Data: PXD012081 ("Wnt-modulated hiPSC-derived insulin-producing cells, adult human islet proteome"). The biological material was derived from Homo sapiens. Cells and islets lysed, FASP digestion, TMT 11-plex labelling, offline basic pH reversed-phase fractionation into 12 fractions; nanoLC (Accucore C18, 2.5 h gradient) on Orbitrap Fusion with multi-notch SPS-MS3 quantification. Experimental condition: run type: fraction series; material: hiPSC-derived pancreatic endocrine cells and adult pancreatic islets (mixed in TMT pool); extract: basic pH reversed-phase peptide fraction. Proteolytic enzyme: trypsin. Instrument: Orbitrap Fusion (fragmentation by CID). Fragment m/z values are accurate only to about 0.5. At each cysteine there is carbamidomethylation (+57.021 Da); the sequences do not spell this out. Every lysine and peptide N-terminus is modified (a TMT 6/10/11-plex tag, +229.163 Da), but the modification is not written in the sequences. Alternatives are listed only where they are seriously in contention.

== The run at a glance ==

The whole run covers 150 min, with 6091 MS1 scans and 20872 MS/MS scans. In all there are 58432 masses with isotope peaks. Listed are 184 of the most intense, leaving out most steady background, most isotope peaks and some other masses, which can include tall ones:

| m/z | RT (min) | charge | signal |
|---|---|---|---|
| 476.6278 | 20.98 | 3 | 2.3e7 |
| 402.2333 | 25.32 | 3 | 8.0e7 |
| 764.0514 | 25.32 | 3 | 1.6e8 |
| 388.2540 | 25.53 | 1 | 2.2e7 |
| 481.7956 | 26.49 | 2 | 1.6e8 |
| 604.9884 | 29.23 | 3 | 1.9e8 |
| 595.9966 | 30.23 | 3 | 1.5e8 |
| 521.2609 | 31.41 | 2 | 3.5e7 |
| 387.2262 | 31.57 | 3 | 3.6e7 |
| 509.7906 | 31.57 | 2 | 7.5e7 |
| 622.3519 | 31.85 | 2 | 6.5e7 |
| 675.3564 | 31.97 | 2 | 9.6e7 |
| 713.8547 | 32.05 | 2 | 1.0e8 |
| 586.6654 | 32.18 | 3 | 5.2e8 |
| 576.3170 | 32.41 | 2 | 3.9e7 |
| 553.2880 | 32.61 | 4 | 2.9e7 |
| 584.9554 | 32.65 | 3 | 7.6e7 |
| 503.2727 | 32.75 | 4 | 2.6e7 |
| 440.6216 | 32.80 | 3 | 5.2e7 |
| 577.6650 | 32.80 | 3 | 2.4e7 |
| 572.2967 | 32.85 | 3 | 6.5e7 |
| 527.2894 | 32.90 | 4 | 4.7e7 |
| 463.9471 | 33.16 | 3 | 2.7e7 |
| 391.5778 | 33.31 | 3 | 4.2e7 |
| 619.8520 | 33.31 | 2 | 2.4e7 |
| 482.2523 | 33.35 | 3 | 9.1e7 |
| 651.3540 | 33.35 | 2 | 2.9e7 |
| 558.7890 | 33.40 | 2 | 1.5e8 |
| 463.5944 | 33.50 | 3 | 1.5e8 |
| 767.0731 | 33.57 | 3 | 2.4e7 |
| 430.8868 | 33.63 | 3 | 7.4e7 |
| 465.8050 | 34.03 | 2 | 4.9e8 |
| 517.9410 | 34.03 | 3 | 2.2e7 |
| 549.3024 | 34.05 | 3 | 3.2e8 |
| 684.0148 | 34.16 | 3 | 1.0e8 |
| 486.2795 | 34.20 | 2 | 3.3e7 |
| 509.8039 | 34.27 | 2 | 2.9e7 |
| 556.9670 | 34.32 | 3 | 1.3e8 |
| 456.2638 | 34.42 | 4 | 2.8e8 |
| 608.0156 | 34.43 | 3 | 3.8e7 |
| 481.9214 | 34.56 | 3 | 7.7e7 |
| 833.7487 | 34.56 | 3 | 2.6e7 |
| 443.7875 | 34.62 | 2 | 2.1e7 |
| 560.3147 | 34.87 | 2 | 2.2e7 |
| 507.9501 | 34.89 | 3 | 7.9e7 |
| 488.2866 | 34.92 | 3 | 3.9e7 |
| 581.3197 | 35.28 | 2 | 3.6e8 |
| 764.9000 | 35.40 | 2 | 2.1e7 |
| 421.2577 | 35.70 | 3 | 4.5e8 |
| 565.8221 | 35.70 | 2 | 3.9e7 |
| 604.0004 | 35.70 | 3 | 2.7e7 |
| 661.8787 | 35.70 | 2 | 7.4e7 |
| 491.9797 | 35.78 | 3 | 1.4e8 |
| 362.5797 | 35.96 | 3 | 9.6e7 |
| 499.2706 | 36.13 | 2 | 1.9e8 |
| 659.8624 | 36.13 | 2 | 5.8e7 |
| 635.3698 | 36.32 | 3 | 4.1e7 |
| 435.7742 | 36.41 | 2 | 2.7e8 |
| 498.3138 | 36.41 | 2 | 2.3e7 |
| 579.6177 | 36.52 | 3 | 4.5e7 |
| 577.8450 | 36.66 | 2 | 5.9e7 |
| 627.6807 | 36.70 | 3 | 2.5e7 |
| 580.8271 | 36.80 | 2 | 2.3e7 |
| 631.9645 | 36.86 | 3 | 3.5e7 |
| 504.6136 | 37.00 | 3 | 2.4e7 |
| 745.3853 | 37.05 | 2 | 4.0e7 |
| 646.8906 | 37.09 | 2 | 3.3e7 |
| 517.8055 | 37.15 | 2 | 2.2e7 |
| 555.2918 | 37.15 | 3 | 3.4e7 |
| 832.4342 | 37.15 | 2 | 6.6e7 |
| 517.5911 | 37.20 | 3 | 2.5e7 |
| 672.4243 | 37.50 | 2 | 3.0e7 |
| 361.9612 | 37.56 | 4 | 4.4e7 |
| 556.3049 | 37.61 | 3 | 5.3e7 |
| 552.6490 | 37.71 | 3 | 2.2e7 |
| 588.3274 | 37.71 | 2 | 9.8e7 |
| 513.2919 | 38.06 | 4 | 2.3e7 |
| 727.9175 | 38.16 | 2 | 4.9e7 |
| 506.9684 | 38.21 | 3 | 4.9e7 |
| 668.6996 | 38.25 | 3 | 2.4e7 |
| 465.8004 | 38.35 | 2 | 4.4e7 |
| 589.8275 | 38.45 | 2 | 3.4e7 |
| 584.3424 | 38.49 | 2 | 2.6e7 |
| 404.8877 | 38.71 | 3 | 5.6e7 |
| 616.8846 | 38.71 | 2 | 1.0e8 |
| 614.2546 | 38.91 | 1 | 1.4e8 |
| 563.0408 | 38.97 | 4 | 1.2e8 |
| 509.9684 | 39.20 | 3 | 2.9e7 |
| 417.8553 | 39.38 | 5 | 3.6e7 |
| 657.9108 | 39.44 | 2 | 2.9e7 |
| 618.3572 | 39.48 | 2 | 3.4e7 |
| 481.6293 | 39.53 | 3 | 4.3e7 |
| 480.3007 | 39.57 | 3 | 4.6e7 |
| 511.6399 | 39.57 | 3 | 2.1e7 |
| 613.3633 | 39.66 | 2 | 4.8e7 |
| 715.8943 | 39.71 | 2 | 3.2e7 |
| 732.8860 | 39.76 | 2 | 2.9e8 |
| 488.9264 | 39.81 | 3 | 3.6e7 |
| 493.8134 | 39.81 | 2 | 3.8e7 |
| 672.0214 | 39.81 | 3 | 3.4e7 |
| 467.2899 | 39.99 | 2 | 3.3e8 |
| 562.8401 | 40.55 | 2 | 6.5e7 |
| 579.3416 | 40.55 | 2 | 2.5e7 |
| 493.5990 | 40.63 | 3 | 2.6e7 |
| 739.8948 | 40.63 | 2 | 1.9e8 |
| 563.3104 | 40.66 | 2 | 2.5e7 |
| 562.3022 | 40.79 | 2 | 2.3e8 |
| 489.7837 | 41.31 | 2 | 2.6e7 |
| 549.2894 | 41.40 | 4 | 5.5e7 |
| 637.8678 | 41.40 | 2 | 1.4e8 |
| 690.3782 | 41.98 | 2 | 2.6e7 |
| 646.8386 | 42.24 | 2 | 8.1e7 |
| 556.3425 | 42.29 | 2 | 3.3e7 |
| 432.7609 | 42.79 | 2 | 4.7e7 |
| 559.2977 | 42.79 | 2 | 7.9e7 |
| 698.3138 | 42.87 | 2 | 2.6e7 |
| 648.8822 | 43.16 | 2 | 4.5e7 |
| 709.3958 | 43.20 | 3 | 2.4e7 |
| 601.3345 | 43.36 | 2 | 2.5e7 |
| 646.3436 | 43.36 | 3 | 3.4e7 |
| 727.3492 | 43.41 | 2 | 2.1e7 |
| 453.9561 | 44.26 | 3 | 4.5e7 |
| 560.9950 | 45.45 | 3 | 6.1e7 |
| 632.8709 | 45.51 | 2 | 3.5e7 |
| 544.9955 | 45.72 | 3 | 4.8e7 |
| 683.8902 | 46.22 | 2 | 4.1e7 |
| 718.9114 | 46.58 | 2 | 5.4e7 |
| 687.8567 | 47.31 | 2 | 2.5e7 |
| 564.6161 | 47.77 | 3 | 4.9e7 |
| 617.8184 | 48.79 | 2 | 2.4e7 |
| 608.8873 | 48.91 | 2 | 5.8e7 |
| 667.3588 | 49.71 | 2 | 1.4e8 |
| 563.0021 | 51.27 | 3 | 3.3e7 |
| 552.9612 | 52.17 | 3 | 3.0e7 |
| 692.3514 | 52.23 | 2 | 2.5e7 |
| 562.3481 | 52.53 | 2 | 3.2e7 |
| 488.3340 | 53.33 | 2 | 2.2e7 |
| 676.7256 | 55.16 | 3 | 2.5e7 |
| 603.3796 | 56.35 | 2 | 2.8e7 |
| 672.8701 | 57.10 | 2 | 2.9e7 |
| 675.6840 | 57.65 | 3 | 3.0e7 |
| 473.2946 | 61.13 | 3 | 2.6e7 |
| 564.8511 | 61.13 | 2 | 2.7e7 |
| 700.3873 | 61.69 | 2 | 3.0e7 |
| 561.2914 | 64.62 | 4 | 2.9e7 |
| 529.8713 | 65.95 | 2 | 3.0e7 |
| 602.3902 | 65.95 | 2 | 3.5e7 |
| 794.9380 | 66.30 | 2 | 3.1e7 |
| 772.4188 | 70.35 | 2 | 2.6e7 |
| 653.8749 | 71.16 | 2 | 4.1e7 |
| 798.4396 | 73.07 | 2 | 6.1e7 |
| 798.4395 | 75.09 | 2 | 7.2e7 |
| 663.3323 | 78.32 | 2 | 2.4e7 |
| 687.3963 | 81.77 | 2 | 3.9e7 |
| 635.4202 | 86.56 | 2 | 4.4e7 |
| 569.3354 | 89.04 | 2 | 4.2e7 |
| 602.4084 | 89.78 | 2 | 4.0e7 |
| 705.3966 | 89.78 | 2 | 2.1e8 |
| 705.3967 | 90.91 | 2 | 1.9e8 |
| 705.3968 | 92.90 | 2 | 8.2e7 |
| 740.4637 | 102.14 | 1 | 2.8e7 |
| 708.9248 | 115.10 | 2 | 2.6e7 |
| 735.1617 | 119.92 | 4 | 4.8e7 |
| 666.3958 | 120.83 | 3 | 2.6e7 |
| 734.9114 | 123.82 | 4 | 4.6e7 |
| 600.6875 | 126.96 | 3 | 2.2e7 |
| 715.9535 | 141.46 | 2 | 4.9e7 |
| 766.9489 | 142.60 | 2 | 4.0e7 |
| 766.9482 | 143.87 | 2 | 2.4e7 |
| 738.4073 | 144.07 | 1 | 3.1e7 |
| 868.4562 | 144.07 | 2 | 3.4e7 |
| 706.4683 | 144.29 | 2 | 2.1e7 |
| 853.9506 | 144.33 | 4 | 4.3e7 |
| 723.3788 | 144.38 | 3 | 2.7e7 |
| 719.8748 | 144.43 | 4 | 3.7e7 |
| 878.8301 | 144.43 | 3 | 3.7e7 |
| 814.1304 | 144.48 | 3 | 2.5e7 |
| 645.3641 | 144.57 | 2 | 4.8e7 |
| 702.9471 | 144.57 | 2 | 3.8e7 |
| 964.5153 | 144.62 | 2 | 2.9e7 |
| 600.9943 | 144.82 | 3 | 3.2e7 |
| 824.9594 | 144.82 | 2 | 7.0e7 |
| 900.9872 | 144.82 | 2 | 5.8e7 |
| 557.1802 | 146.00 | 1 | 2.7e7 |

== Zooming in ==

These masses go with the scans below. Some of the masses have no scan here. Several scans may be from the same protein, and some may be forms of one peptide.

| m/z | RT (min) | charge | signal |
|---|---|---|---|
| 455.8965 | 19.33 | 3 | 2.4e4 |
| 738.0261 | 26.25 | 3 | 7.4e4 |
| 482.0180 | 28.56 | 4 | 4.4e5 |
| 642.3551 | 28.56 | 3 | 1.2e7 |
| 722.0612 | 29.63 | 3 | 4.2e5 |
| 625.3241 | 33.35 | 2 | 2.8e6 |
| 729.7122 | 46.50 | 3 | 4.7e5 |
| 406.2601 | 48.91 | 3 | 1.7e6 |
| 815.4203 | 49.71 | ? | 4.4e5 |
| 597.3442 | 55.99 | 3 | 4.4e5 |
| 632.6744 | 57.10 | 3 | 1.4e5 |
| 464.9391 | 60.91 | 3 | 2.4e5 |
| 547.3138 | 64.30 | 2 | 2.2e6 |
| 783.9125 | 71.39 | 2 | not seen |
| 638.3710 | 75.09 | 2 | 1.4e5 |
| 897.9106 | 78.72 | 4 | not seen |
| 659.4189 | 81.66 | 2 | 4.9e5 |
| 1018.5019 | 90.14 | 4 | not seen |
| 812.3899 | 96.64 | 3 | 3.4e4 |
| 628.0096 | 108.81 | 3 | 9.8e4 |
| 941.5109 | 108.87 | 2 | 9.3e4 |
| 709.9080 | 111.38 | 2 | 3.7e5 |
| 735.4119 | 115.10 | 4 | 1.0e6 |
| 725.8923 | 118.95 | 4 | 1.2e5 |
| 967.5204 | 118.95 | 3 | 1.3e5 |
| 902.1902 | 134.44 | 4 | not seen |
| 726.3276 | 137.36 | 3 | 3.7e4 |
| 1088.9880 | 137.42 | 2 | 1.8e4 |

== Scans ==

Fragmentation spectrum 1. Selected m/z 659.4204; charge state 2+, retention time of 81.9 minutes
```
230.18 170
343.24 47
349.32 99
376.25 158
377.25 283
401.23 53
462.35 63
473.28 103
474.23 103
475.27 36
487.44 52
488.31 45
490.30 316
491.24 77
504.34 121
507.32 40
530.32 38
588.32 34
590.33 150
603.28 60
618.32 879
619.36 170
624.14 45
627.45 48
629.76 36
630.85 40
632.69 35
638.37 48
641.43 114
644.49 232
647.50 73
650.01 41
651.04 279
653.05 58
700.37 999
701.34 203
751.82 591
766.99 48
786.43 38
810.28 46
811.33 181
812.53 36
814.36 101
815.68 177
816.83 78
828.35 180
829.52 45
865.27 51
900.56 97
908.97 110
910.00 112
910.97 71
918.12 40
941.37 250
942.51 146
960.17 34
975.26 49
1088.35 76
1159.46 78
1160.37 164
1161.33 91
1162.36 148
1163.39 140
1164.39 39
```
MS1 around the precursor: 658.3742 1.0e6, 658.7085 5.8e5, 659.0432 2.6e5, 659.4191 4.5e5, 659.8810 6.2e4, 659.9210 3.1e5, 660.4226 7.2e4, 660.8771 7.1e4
ID: FLQPVQK (confidence 99%)
Assignments: 349.32 (a1+), 376.25 (y1+), 377.25 (b1+), 462.35 (a2+), 473.28 (b2-NH3+), 490.30 (b2+), 491.24 (b2+ 13C), 504.34 (y2+), 590.33 (a3+), 603.28 (y3+), 618.32 (b3+), 619.36 (b3+ 13C), 700.37 (y4+), 701.34 (y4+ 13C), 786.43 (a5+), 814.36 (b5+), 828.35 (y5+), 829.52 (y5+ 13C)

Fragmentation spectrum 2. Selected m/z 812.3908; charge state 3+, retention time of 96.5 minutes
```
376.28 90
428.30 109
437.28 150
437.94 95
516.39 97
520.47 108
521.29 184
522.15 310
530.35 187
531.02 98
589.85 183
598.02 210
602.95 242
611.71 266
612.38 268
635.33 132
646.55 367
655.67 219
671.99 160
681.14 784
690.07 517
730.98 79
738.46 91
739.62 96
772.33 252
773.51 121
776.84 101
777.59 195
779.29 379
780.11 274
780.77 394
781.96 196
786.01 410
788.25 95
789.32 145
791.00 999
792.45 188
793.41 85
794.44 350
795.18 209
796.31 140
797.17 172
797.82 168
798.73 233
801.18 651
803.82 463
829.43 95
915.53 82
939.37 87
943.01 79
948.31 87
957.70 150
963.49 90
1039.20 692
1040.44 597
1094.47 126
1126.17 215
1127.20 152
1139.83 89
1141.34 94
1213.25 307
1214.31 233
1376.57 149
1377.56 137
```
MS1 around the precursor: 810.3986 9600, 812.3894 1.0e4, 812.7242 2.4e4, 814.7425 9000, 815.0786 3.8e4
ID: YEIHTWYSSPYPQEYSR (confidence 99%)
Assignments: 437.28 (b5++), 520.47 (y8++), 522.15 (b2+), 530.35 (b6++), 611.71 (b7++), 635.33 (b3+), 655.67 (b8++), 772.33 (b4+), 773.51 (b4+ 13C), 779.29 (y6+), 957.70 (y15++), 1039.20 (y8+), 1126.17 (y9+), 1127.20 (y9+ 13C), 1213.25 (y10+), 1214.31 (y10+ 13C), 1376.57 (y11+), 1377.56 (y11+ 13C)

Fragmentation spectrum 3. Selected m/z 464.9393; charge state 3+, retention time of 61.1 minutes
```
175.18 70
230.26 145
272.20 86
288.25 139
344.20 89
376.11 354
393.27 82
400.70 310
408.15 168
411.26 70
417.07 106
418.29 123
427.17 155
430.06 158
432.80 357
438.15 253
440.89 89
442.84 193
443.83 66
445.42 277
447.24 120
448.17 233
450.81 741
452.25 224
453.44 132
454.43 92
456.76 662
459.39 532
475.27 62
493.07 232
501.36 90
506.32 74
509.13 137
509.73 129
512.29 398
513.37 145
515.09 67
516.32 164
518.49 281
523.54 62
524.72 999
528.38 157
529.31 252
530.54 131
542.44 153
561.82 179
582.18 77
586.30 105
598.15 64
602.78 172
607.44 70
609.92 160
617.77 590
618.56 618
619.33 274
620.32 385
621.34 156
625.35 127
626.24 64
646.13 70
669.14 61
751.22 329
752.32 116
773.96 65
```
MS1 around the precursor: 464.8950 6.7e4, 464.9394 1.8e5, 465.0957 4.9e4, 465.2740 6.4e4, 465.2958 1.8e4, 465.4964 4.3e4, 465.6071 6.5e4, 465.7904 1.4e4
ID: YINMLTRPR (confidence 98%)
Assignments: 175.18 (y1+), 272.20 (y2+), 376.11 (b4++), 393.27 (b1+), 411.26 (y3-NH3+), 432.80 (b5++), 506.32 (b2+), 529.31 (y4+), 609.92 (b8++), 620.32 (b3+), 621.34 (b3+ 13C), 751.22 (b4+), 752.32 (b4+ 13C)

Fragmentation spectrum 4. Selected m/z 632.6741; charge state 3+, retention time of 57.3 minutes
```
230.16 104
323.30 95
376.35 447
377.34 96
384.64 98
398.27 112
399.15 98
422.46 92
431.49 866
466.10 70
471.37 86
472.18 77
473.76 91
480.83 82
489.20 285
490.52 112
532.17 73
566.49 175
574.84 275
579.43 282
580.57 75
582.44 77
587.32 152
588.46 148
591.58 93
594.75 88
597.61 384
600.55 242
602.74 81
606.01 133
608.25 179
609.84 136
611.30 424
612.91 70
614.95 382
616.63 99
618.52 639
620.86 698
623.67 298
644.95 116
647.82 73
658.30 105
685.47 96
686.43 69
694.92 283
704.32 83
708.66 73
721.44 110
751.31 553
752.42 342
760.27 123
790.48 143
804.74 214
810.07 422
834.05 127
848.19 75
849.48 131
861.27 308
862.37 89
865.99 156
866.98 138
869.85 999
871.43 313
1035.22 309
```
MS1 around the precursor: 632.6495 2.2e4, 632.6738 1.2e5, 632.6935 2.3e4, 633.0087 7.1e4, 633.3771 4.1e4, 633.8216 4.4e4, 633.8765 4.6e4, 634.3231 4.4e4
ID: SCMLQADSEKLR (confidence 99%)
Assignments: 323.30 (y3++), 608.25 (b3+), 644.95 (y9++), 790.48 (y11++), 804.74 (b10++), 861.27 (y5+ or b11++), 1035.22 (b7+)

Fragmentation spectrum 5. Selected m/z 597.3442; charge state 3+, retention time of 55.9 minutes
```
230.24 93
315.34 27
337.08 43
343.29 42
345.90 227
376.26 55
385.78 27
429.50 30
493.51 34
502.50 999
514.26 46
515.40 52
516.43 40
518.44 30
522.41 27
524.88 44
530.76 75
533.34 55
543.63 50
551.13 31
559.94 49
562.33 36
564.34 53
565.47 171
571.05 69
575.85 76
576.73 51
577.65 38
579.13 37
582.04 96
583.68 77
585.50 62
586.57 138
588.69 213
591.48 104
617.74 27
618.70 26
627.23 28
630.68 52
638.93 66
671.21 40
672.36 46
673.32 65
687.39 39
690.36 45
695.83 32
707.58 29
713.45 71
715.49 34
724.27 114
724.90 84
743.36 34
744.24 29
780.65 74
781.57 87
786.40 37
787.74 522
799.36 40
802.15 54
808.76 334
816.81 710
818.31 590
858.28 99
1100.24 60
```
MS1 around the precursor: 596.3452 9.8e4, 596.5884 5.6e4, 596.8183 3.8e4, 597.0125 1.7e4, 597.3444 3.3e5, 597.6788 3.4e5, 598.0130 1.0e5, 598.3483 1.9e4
ID: LGNSADALESAKR (confidence 99%)
Assignments: 315.34 (a1+), 343.29 (b1+), 345.90 (y4++), 502.50 (y7++), 514.26 (b3+), 559.94 (y8++), 586.57 (y9-H2O++ or y3-NH3+), 591.48 (precursor-H2O+++), 638.93 (y10++), 690.36 (y4+), 695.83 (y11++), 724.27 (y12++), 808.76 (b12++), 858.28 (b7+)

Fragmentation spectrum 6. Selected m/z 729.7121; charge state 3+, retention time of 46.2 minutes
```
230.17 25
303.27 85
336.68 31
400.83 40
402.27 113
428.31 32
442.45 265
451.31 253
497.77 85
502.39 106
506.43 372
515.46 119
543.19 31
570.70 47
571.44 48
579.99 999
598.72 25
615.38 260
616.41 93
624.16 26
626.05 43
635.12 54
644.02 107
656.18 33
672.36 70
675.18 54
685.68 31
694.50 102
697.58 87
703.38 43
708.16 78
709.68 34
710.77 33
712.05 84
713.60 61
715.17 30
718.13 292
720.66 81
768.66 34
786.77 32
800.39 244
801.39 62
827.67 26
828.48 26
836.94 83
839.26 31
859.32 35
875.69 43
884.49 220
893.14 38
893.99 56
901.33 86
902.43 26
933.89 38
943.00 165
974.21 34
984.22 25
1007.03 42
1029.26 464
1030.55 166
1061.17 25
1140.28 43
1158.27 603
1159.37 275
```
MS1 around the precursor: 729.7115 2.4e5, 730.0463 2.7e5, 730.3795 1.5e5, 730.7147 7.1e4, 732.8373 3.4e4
ID: NSALGQTQPSDQDTLVQR (confidence 99%)
Assignments: 303.27 (y2+), 402.27 (y3+), 451.31 (b7++), 502.39 (b3+), 515.46 (y4+), 579.99 (y10++), 615.38 (b4+), 644.02 (y11++), 672.36 (b5+), 694.50 (y12++), 800.39 (b6+), 801.39 (b6+ 13C), 836.94 (b14++), 884.49 (b7-NH3+ or b15-H2O++), 901.33 (b7+), 902.43 (b7+ 13C), 943.00 (b16++), 1007.03 (b17++), 1029.26 (b8+), 1158.27 (y10+), 1159.37 (y10+ 13C)

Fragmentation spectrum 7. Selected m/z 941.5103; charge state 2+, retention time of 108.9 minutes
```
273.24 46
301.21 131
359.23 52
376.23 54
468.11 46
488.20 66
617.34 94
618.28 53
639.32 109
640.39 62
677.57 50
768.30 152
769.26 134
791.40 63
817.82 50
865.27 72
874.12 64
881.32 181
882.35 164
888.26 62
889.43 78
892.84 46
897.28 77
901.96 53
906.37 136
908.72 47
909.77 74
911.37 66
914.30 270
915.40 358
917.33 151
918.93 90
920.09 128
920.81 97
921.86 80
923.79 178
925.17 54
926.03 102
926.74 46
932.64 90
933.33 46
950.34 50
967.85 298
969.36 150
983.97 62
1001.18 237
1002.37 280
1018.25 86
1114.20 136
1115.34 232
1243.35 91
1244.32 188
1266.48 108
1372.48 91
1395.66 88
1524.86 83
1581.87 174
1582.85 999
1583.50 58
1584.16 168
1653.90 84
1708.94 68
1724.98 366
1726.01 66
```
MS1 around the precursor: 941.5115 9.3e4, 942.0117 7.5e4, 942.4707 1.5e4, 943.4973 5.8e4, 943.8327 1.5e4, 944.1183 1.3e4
ID: APLQELSPAEEEALR (confidence 99%)
Assignments: 273.24 (a1+), 301.21 (b1+), 359.23 (y3+), 488.20 (y4+), 617.34 (y5+), 639.32 (b4+), 768.30 (b5+), 791.40 (y14++), 881.32 (b6+), 897.28 (y8-NH3+), 914.30 (y8+), 932.64 (precursor-H2O++), 950.34 (b7-H2O+), 1001.18 (y9+), 1114.20 (y10+), 1243.35 (y11+), 1581.87 (y14+)

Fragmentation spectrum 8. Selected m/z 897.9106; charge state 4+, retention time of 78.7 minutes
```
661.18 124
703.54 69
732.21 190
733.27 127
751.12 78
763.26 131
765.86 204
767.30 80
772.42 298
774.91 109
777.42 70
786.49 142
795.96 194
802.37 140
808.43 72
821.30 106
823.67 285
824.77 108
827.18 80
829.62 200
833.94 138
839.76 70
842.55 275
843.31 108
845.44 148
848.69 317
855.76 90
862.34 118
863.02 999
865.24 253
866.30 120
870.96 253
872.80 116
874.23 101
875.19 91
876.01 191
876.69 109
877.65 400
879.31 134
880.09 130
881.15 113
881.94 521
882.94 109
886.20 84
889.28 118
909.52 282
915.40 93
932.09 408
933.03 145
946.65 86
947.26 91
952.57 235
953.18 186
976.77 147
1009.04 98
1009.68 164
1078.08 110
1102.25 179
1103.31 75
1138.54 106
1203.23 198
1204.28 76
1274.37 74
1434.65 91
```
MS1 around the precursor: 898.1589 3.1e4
ID: M(ox)VQEQCCHSQLEELHCATGISLANEQDR (confidence 99%)
Assignments: 661.18 (y5+), 703.54 (b9++), 732.21 (y6+), 767.30 (b10++), 786.49 (y14++), 827.18 (y7-H2O+), 848.69 (b19+++), 932.09 (y8+), 933.03 (y8+ 13C), 1078.08 (b15++), 1102.25 (y10+), 1103.31 (y10+ 13C), 1203.23 (y11+), 1274.37 (y12+)

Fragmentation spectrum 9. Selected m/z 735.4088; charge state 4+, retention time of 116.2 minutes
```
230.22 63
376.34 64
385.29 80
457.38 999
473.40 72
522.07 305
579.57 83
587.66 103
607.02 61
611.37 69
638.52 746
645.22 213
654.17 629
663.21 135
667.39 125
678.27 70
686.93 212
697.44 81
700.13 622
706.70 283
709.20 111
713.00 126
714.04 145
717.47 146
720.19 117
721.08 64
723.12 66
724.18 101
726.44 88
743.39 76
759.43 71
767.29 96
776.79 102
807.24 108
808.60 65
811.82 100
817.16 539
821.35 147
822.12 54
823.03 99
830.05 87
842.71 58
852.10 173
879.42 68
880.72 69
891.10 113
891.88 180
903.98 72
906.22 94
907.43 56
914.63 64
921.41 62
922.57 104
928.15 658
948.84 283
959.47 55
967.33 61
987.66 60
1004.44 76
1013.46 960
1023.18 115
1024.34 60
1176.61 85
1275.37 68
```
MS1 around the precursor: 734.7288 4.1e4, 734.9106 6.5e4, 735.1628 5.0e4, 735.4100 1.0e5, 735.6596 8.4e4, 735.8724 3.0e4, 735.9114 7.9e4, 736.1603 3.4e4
ID: KPNEDMCLADQKPLPELPR (confidence 98%)
Assignments: 385.29 (y3+), 522.07 (b5++), 587.66 (b6++ or b1+), 611.37 (y5+), 654.17 (y9++), 667.39 (b7++ or b2-NH3+), 724.18 (b8++ or y6+), 759.43 (b9++), 776.79 (b14+++), 817.16 (b10++), 821.35 (y7+), 948.84 (y14++), 1176.61 (y18++)

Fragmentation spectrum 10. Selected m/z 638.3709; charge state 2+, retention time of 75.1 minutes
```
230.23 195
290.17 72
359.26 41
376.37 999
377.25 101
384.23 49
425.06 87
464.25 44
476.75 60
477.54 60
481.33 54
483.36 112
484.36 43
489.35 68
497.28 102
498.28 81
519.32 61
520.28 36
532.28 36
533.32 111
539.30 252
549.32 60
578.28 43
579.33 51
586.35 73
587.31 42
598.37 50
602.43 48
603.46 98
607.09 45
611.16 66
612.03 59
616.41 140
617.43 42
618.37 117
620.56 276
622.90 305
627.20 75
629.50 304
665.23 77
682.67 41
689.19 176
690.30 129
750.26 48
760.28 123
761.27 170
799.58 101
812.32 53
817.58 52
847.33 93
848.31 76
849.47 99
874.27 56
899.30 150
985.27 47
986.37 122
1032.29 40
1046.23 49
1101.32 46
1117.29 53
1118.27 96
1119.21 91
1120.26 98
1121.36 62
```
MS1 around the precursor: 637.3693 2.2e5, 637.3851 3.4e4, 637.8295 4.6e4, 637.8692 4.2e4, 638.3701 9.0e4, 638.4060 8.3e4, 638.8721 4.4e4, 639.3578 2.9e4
ID: FSFSTTK (confidence 98%)
Assignments: 359.26 (y1-NH3+), 376.37 (y1+), 464.25 (b2+), 477.54 (y2+), 578.28 (y3+), 629.50 (precursor-H2O++), 799.58 (b5+), 899.30 (y6+)

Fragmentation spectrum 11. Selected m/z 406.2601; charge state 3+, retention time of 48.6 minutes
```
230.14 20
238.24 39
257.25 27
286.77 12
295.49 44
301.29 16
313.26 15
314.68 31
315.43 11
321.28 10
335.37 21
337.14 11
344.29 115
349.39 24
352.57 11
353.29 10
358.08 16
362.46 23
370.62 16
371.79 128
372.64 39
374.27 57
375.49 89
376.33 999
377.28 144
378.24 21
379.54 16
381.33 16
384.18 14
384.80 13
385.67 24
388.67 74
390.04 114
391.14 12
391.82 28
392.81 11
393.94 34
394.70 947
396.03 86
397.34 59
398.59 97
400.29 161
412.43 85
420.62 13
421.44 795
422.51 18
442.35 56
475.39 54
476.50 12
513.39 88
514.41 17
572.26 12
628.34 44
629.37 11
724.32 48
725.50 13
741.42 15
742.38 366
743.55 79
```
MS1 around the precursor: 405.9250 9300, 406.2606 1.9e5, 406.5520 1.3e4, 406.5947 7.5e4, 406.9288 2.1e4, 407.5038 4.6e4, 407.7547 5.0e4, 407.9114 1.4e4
ID: VIADNVK (confidence 75%)
Assignments: 238.24 (y2++), 314.68 (b4++), 371.79 (b5++), 376.33 (y1+), 377.28 (y1+ 13C), 400.29 (precursor-H2O+++), 412.43 (b6-H2O++), 421.44 (b6++), 442.35 (b2+), 475.39 (y2+), 476.50 (y2+ 13C), 513.39 (b3+), 514.41 (b3+ 13C), 628.34 (b4+), 629.37 (b4+ 13C), 742.38 (b5+), 743.55 (b5+ 13C)

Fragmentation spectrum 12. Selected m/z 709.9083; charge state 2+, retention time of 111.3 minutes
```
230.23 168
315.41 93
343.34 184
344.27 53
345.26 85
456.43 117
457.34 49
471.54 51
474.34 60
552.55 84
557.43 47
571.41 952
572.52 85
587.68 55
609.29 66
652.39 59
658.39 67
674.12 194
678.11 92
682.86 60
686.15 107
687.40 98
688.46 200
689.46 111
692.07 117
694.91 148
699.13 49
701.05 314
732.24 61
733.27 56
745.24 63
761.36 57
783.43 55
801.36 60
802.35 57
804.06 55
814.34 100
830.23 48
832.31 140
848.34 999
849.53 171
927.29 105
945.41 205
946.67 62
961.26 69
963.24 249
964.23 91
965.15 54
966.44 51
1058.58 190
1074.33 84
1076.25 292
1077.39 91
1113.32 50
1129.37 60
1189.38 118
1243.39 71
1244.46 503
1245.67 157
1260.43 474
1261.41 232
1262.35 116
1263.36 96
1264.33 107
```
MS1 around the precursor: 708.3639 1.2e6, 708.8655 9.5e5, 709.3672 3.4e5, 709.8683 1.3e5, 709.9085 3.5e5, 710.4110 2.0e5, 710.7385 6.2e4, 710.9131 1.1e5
ID: LLDSSSILADR (confidence 99%)
Assignments: 343.34 (b1+), 456.43 (b2+), 457.34 (b2+ 13C), 474.34 (y4+), 571.41 (b3+), 572.52 (b3+ 13C), 658.39 (b4+), 674.12 (y6+), 701.05 (precursor-H2O++), 745.24 (b5+), 761.36 (y7+), 814.34 (b6-H2O+), 830.23 (y8-H2O+), 832.31 (b6+), 848.34 (y8+), 849.53 (y8+ 13C), 927.29 (b7-H2O+), 945.41 (b7+), 963.24 (y9+), 964.23 (y9+ 13C), 1058.58 (b8+), 1076.25 (y10+), 1077.39 (y10+ 13C), 1129.37 (b9+), 1244.46 (b10+)

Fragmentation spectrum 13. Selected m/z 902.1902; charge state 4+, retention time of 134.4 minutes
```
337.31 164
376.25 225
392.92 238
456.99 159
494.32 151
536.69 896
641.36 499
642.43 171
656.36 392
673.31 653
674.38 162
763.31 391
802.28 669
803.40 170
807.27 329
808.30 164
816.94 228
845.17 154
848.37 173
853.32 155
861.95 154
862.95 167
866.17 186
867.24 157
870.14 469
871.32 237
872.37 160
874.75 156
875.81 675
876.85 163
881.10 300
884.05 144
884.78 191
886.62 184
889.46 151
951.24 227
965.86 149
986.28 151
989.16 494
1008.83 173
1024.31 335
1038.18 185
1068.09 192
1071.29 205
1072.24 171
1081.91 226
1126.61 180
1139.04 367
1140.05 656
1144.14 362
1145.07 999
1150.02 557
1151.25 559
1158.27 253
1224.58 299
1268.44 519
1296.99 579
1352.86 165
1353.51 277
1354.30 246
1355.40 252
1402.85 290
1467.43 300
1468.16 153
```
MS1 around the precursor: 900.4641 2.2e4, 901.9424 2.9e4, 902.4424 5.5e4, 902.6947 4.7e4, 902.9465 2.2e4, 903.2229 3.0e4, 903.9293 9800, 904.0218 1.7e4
ID: YTFPCPYCPEKNFDQEGLVEHCK (confidence 99%)
Assignments: 337.31 (y3++), 376.25 (y1+), 494.32 (b2+), 641.36 (b3+), 642.43 (b3+ 13C), 673.31 (y3+), 674.38 (y3+ 13C), 763.31 (y15+++), 802.28 (y4+), 803.40 (y4+ 13C), 816.94 (y16+++), 853.32 (y12++), 989.16 (y20+++), 1008.83 (b12++), 1024.31 (b21+++), 1038.18 (y21+++), 1071.29 (y7+), 1072.24 (y7+ 13C), 1081.91 (b13++), 1145.07 (y15++), 1224.58 (y16++), 1268.44 (b16++), 1296.99 (b17++), 1353.51 (b18++), 1402.85 (b19++), 1467.43 (b20++)

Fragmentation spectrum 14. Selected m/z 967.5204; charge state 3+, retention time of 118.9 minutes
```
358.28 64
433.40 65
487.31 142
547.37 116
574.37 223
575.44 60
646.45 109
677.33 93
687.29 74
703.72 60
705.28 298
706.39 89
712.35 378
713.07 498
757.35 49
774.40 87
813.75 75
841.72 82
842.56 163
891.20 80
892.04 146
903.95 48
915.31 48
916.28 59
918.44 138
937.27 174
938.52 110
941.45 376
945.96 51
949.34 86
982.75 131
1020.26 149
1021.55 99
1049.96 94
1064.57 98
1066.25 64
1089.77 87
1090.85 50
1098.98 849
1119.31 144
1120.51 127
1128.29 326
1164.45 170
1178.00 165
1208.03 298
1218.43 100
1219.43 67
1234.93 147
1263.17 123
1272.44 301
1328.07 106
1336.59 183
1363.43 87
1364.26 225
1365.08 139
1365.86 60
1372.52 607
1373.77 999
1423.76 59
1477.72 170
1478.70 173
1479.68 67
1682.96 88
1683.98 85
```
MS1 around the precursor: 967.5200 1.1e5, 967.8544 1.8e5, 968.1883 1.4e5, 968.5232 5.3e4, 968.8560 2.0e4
ID: QESMPFAVVGSDKEYQVNGK (confidence 99%)
Assignments: 433.40 (y2+), 487.31 (b2+), 547.37 (y3+), 574.37 (b3+), 575.44 (b3+ 13C), 646.45 (y4+), 677.33 (a4+), 687.29 (b4-H2O+), 705.28 (b4+), 706.39 (b4+ 13C), 712.35 (y8++), 757.35 (y5-NH3+), 774.40 (y5+), 813.75 (y10++), 841.72 (y11++), 918.44 (b13++), 937.27 (y6+), 941.45 (y13++), 949.34 (b6+), 982.75 (b14++), 1020.26 (b7+), 1049.96 (y15++), 1089.77 (y16-H2O++), 1098.98 (y16++), 1119.31 (b16-H2O++ or b8+), 1128.29 (b16++), 1164.45 (y17++), 1178.00 (b17++), 1208.03 (y18++), 1218.43 (b9+), 1219.43 (b9+ 13C), 1234.93 (b18++), 1263.17 (b19++ or y19-H2O++), 1272.44 (y19++), 1423.76 (y8+), 1477.72 (b12+), 1478.70 (b12+ 13C), 1682.96 (y11+), 1683.98 (y11+ 13C)

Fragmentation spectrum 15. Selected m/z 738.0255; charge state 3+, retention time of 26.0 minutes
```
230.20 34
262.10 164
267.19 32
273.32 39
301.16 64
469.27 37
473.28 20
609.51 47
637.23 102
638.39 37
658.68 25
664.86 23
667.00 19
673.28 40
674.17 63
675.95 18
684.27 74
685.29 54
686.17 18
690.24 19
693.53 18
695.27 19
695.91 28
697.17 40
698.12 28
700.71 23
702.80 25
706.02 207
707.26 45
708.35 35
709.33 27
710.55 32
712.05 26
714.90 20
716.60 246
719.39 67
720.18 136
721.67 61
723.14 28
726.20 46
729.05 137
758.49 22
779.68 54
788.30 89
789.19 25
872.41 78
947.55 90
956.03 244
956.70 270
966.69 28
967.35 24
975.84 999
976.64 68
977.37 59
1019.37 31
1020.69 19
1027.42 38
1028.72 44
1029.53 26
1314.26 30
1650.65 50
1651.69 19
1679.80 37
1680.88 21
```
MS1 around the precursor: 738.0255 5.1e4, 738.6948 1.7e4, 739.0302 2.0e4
ID: APAPAPPPSGSTSCGDRDSR (confidence 90%)
Assignments: 262.10 (y2+), 267.19 (y4++), 273.32 (a1+), 301.16 (b1+), 469.27 (b3+), 637.23 (b5+), 638.39 (b5+ 13C), 716.60 (b6-H2O+), 788.30 (y15++), 872.41 (y17++), 947.55 (y19-H2O++), 956.70 (y19++), 975.84 (b18++), 1019.37 (b19++), 1679.80 (b16+), 1680.88 (b16+ 13C)

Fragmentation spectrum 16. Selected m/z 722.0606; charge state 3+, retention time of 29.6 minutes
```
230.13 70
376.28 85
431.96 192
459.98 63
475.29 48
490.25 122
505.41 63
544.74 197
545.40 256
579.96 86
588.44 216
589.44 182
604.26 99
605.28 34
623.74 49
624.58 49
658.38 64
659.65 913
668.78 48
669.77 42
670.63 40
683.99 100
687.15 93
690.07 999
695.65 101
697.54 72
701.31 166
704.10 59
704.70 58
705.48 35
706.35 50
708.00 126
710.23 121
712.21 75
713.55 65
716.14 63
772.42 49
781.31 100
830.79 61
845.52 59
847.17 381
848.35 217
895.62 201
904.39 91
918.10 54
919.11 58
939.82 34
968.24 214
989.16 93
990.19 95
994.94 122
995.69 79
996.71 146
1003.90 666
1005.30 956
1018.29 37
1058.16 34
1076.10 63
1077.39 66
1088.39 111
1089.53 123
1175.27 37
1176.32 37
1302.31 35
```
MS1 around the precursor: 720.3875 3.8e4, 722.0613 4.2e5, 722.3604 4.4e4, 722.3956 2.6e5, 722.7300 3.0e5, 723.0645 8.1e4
ID: GSTEQDAASPEKEK (confidence 99%)
Assignments: 376.28 (y1+), 431.96 (y3++), 475.29 (b3+), 544.74 (y5++), 588.44 (y6++), 604.26 (b4+), 605.28 (b4+ 13C), 623.74 (y7++), 659.65 (y8++), 708.00 (y9-H2O++), 781.31 (y10++), 847.17 (b6+), 848.35 (b6+ 13C), 895.62 (y12++), 918.10 (b7+), 989.16 (b8+), 1088.39 (y5+), 1302.31 (b11+)

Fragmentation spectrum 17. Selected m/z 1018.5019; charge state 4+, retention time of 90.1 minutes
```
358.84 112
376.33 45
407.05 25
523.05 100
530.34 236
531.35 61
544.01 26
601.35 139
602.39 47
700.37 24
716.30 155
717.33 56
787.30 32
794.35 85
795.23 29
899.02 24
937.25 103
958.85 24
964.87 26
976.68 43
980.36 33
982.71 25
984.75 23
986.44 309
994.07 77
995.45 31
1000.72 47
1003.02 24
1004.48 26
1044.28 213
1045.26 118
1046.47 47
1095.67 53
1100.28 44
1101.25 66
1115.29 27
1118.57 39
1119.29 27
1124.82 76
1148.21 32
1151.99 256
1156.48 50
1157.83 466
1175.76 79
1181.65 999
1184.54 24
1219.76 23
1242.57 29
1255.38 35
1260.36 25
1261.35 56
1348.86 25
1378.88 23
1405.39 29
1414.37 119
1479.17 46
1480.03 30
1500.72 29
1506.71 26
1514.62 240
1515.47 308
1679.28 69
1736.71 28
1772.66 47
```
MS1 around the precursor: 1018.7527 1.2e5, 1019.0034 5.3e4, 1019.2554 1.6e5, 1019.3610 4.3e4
ID: SRQDPGTDRTEDSGLAAGPPEAAGENFAPCSVAPGK (confidence 99%)
Assignments: 358.84 (b4++), 376.33 (y1+), 523.05 (y8++), 530.34 (y3+), 531.35 (y3+ 13C), 601.35 (y4+ or b3+), 700.37 (y5+), 716.30 (b4+), 717.33 (b4+ 13C), 794.35 (b12++), 937.25 (b26+++), 986.44 (b27+++), 994.07 (b17++), 1157.83 (y33+++ or b32+++), 1181.65 (b33+++), 1219.76 (b22++), 1514.62 (b28++)

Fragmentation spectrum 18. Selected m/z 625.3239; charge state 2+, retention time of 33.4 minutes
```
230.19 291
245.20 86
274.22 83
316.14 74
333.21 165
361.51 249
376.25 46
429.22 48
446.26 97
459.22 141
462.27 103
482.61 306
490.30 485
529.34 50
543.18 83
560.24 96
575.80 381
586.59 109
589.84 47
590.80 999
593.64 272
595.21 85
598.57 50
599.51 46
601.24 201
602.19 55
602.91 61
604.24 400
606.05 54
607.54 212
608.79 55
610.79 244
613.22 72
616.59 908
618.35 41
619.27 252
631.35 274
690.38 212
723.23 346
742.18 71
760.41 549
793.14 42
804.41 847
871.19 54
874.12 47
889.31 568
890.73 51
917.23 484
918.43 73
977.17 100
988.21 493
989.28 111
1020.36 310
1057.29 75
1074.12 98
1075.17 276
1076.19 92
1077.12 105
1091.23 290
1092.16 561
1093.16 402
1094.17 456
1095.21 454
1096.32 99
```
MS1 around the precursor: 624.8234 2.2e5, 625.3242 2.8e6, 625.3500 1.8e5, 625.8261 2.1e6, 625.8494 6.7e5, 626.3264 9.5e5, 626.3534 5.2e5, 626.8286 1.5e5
ID: MEEANLASR (confidence 99%)
Assignments: 245.20 (y2-NH3+), 333.21 (y3+ or a1+), 429.22 (y4-NH3+), 446.26 (y4+), 462.27 (a2+), 490.30 (b2+), 543.18 (y5-NH3+), 560.24 (y5+), 601.24 (b3-H2O+), 602.19 (b3-H2O+ 13C), 613.22 (y6-H2O+), 616.59 (precursor-H2O++), 619.27 (b3+), 631.35 (y6+), 690.38 (b4+), 760.41 (y7+), 804.41 (b5+), 889.31 (y8+), 917.23 (b6+)

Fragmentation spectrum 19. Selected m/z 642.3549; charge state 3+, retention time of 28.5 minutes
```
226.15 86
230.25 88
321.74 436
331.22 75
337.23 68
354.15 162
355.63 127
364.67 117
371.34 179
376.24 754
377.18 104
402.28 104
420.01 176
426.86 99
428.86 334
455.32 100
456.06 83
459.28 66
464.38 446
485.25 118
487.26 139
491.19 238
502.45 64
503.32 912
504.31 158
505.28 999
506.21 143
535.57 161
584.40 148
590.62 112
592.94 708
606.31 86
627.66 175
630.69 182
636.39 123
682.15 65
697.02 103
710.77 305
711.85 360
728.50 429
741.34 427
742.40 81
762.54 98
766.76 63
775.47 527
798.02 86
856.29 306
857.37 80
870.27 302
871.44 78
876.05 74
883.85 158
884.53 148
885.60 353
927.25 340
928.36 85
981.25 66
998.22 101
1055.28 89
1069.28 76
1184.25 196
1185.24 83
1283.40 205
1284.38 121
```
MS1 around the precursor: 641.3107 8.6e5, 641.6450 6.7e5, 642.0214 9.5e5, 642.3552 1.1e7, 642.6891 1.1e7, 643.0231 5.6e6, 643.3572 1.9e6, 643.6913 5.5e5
ID: TATPQQAQEVHEK (confidence 99%)
Assignments: 321.74 (y3++), 331.22 (b1+), 371.34 (y4++), 376.24 (y1+), 377.18 (y1+ 13C), 402.28 (b2+), 428.86 (b6++), 455.32 (b7-H2O++), 464.38 (b7++), 485.25 (b3-H2O+), 487.26 (y2-H2O+), 503.32 (b3+), 504.31 (b3+ 13C), 505.28 (y2+), 506.21 (y2+ 13C), 535.57 (y7++), 592.94 (b9++), 636.39 (precursor-H2O+++), 710.77 (b11++), 711.85 (y10++), 728.50 (b5+), 741.34 (y4+), 742.40 (y4+ 13C), 762.54 (y11++), 775.47 (b12++), 798.02 (y12++), 856.29 (b6+), 857.37 (b6+ 13C), 870.27 (y5+), 871.44 (y5+ 13C), 927.25 (b7+), 928.36 (b7+ 13C), 981.25 (y6-NH3+), 998.22 (y6+), 1055.28 (b8+), 1069.28 (y7+), 1283.40 (b10+), 1284.38 (b10+ 13C)

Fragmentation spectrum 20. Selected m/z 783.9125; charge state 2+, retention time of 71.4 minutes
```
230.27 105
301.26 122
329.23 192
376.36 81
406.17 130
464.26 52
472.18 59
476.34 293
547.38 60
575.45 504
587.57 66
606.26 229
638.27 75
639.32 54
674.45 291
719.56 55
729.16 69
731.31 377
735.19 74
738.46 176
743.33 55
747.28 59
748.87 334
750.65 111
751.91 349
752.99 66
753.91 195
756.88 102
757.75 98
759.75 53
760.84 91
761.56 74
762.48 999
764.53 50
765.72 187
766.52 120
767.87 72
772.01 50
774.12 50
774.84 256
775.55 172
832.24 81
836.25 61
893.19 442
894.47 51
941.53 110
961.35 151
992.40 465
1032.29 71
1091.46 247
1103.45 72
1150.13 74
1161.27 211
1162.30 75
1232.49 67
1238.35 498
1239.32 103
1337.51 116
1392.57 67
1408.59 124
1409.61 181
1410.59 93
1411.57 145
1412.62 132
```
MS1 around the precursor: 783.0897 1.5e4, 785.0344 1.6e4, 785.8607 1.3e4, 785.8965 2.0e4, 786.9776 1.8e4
ID: VFVVGTEAEACR (confidence 99%)
Assignments: 301.26 (a1+), 329.23 (b1+), 406.17 (y3+), 476.34 (b2+), 547.38 (a3+), 575.45 (b3+), 606.26 (y5+), 674.45 (b4+), 731.31 (b5+), 735.19 (y6+), 774.84 (precursor-H2O++), 832.24 (b6+), 836.25 (y7+), 893.19 (y8+), 961.35 (b7+), 992.40 (y9+), 1091.46 (y10+), 1232.49 (b10+), 1238.35 (y11+), 1239.32 (y11+ 13C), 1392.57 (b11+)

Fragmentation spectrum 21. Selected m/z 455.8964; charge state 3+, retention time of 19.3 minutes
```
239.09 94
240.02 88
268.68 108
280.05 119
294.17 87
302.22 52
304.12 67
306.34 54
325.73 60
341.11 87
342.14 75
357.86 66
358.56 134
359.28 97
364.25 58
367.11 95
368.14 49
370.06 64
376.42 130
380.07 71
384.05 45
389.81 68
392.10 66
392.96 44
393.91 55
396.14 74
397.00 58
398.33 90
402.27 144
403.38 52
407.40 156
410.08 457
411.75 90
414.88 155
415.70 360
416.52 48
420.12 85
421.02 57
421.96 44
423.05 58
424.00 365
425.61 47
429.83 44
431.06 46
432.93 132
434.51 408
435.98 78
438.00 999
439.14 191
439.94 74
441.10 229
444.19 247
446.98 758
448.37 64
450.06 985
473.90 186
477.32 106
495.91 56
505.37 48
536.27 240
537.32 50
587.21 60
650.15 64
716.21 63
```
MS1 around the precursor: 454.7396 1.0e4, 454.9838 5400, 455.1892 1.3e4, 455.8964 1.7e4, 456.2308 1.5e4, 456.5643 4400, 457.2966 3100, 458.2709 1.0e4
ID: HGYENPTYR (confidence 98%)
Assignments: 268.68 (y4++), 294.17 (b3++), 325.73 (y5++), 358.56 (b4++), 367.11 (b1+), 396.14 (a2+), 415.70 (b5++), 424.00 (b2+), 450.06 (precursor-H2O+++), 536.27 (y4+), 537.32 (y4+ 13C), 650.15 (y5+), 716.21 (b4+)

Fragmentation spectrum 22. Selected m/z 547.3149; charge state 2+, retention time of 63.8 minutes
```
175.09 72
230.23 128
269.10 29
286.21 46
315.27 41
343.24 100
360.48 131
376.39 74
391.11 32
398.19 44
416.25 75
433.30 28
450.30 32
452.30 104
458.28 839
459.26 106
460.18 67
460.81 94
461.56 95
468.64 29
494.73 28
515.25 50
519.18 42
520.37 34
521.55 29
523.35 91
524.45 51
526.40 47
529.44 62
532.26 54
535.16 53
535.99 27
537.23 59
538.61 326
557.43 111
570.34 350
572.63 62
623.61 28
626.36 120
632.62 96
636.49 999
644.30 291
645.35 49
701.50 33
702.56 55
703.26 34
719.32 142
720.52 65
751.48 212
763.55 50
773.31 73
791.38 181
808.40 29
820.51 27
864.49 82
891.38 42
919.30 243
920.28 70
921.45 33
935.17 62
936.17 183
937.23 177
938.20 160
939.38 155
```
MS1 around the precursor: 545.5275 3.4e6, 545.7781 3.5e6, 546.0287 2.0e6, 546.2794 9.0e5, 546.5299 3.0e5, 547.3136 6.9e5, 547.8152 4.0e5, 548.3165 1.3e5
ID: LDVSFQR (confidence 99%)
Assignments: 175.09 (y1+), 286.21 (y2-NH3+), 315.27 (a1+), 343.24 (b1+), 433.30 (y3-NH3+), 450.30 (y3+), 458.28 (b2+), 459.26 (b2+ 13C), 519.18 (y4-H2O+), 529.44 (a3+), 537.23 (y4+), 538.61 (precursor-H2O++), 557.43 (b3+), 626.36 (b4-H2O+), 636.49 (y5+), 644.30 (b4+), 645.35 (b4+ 13C), 751.48 (y6+), 773.31 (b5-H2O+), 791.38 (b5+), 919.30 (b6+), 920.28 (b6+ 13C)

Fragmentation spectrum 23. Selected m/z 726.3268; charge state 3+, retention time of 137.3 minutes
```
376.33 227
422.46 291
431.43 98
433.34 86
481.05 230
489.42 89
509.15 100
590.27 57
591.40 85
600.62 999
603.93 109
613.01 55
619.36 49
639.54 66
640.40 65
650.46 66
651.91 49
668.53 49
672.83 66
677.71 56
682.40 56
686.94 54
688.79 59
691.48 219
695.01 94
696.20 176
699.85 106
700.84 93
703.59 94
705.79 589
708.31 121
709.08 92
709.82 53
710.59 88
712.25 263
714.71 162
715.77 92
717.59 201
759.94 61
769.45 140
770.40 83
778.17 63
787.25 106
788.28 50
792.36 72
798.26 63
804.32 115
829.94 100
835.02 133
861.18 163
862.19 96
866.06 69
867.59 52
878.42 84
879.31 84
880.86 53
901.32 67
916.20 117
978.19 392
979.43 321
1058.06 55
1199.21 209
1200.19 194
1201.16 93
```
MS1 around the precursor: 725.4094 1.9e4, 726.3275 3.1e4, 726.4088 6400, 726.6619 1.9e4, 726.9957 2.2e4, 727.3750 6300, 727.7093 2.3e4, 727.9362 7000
ID: SVDCTSVPEWFMSSCR (confidence 99%)
Assignments: 509.15 (y4+), 600.62 (y9++), 686.94 (b10-H2O++), 696.20 (b10++), 769.45 (b11++), 787.25 (y6+), 788.28 (y6+ 13C), 792.36 (b5+), 835.02 (b12++), 878.42 (b13++), 978.19 (b7+)

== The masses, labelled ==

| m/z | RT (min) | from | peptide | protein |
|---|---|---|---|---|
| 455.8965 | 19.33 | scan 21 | HGYENPTYR | APLP1 |
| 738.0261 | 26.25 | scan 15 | APAPAPPPSGSTSCGDRDSR | SCAF1 |
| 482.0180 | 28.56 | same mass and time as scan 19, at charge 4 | TATPQQAQEVHEK | TPI1 |
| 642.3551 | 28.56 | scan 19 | TATPQQAQEVHEK | TPI1 |
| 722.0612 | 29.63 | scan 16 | GSTEQDAASPEKEK | APLP1 |
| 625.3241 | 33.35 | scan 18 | MEEANLASR | SCAF1 |
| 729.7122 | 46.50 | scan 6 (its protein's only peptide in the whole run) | NSALGQTQPSDQDTLVQR | PDLIM5 (rests on one peptide) |
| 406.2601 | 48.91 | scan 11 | VIADNVK (uncertain) | TPI1, if the peptide is right |
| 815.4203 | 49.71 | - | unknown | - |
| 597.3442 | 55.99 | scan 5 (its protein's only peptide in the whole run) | LGNSADALESAKR | PEX11B (rests on one peptide) |
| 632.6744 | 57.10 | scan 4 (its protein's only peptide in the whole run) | SCMLQADSEKLR | ACAP3 (or a close relative) (rests on one peptide) |
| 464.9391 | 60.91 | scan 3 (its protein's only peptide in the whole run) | YINMLTRPR | PPY (rests on one peptide) |
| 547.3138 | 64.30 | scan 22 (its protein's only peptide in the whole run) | LDVSFQR | GDPD1 (rests on one peptide) |
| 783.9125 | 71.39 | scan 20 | VFVVGTEAEACR | SCAF1 |
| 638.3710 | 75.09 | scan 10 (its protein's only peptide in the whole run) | FSFSTTK | CNTNAP2 (rests on one peptide) |
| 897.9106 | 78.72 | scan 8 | M(ox)VQEQCCHSQLEELHCATGISLANEQDR | FBLN1 |
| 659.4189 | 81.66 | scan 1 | FLQPVQK | SEC23A |
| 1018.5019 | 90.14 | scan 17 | SRQDPGTDRTEDSGLAAGPPEAAGENFAPCSVAPGK | FLYWCH2 |
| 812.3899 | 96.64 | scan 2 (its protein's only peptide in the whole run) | YEIHTWYSSPYPQEYSR | KAT6A (rests on one peptide) |
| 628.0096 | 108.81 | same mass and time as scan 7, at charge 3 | APLQELSPAEEEALR | HOGA1 |
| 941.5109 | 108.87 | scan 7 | APLQELSPAEEEALR | HOGA1 |
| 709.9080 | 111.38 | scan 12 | LLDSSSILADR | SEC23A (or a close relative) |
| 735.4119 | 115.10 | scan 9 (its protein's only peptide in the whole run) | KPNEDMCLADQKPLPELPR | BAZ2B (rests on one peptide) |
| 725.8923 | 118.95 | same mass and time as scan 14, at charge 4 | QESMPFAVVGSDKEYQVNGK | SEPTIN3 |
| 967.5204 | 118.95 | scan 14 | QESMPFAVVGSDKEYQVNGK | SEPTIN3 |
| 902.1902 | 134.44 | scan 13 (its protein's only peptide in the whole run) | YTFPCPYCPEKNFDQEGLVEHCK | RNF114 (rests on one peptide) |
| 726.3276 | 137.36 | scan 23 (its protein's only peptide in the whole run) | SVDCTSVPEWFMSSCR | THADA (rests on one peptide) |
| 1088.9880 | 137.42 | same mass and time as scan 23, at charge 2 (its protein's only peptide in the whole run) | SVDCTSVPEWFMSSCR | THADA (rests on one peptide) |

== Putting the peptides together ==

- Scans 1 and 12: 2 peptides of Protein transport protein Sec23A (SEC23A, Q15436). These scans cover residues 229-235 and 636-646 of its 765 residues. 1 of the peptides could also come from a close relative.
- Scans 15, 18 and 20: 3 peptides of Splicing factor, arginine/serine-rich 19 (SCAF1, Q9H7N4). These scans cover residues 352-363, 662-681 and 1113-1121 of its 1312 residues.
- Scans 16 and 21: 2 peptides of Amyloid beta precursor like protein 1 (APLP1, P51693). These scans cover residues 526-539 and 636-644 of its 650 residues.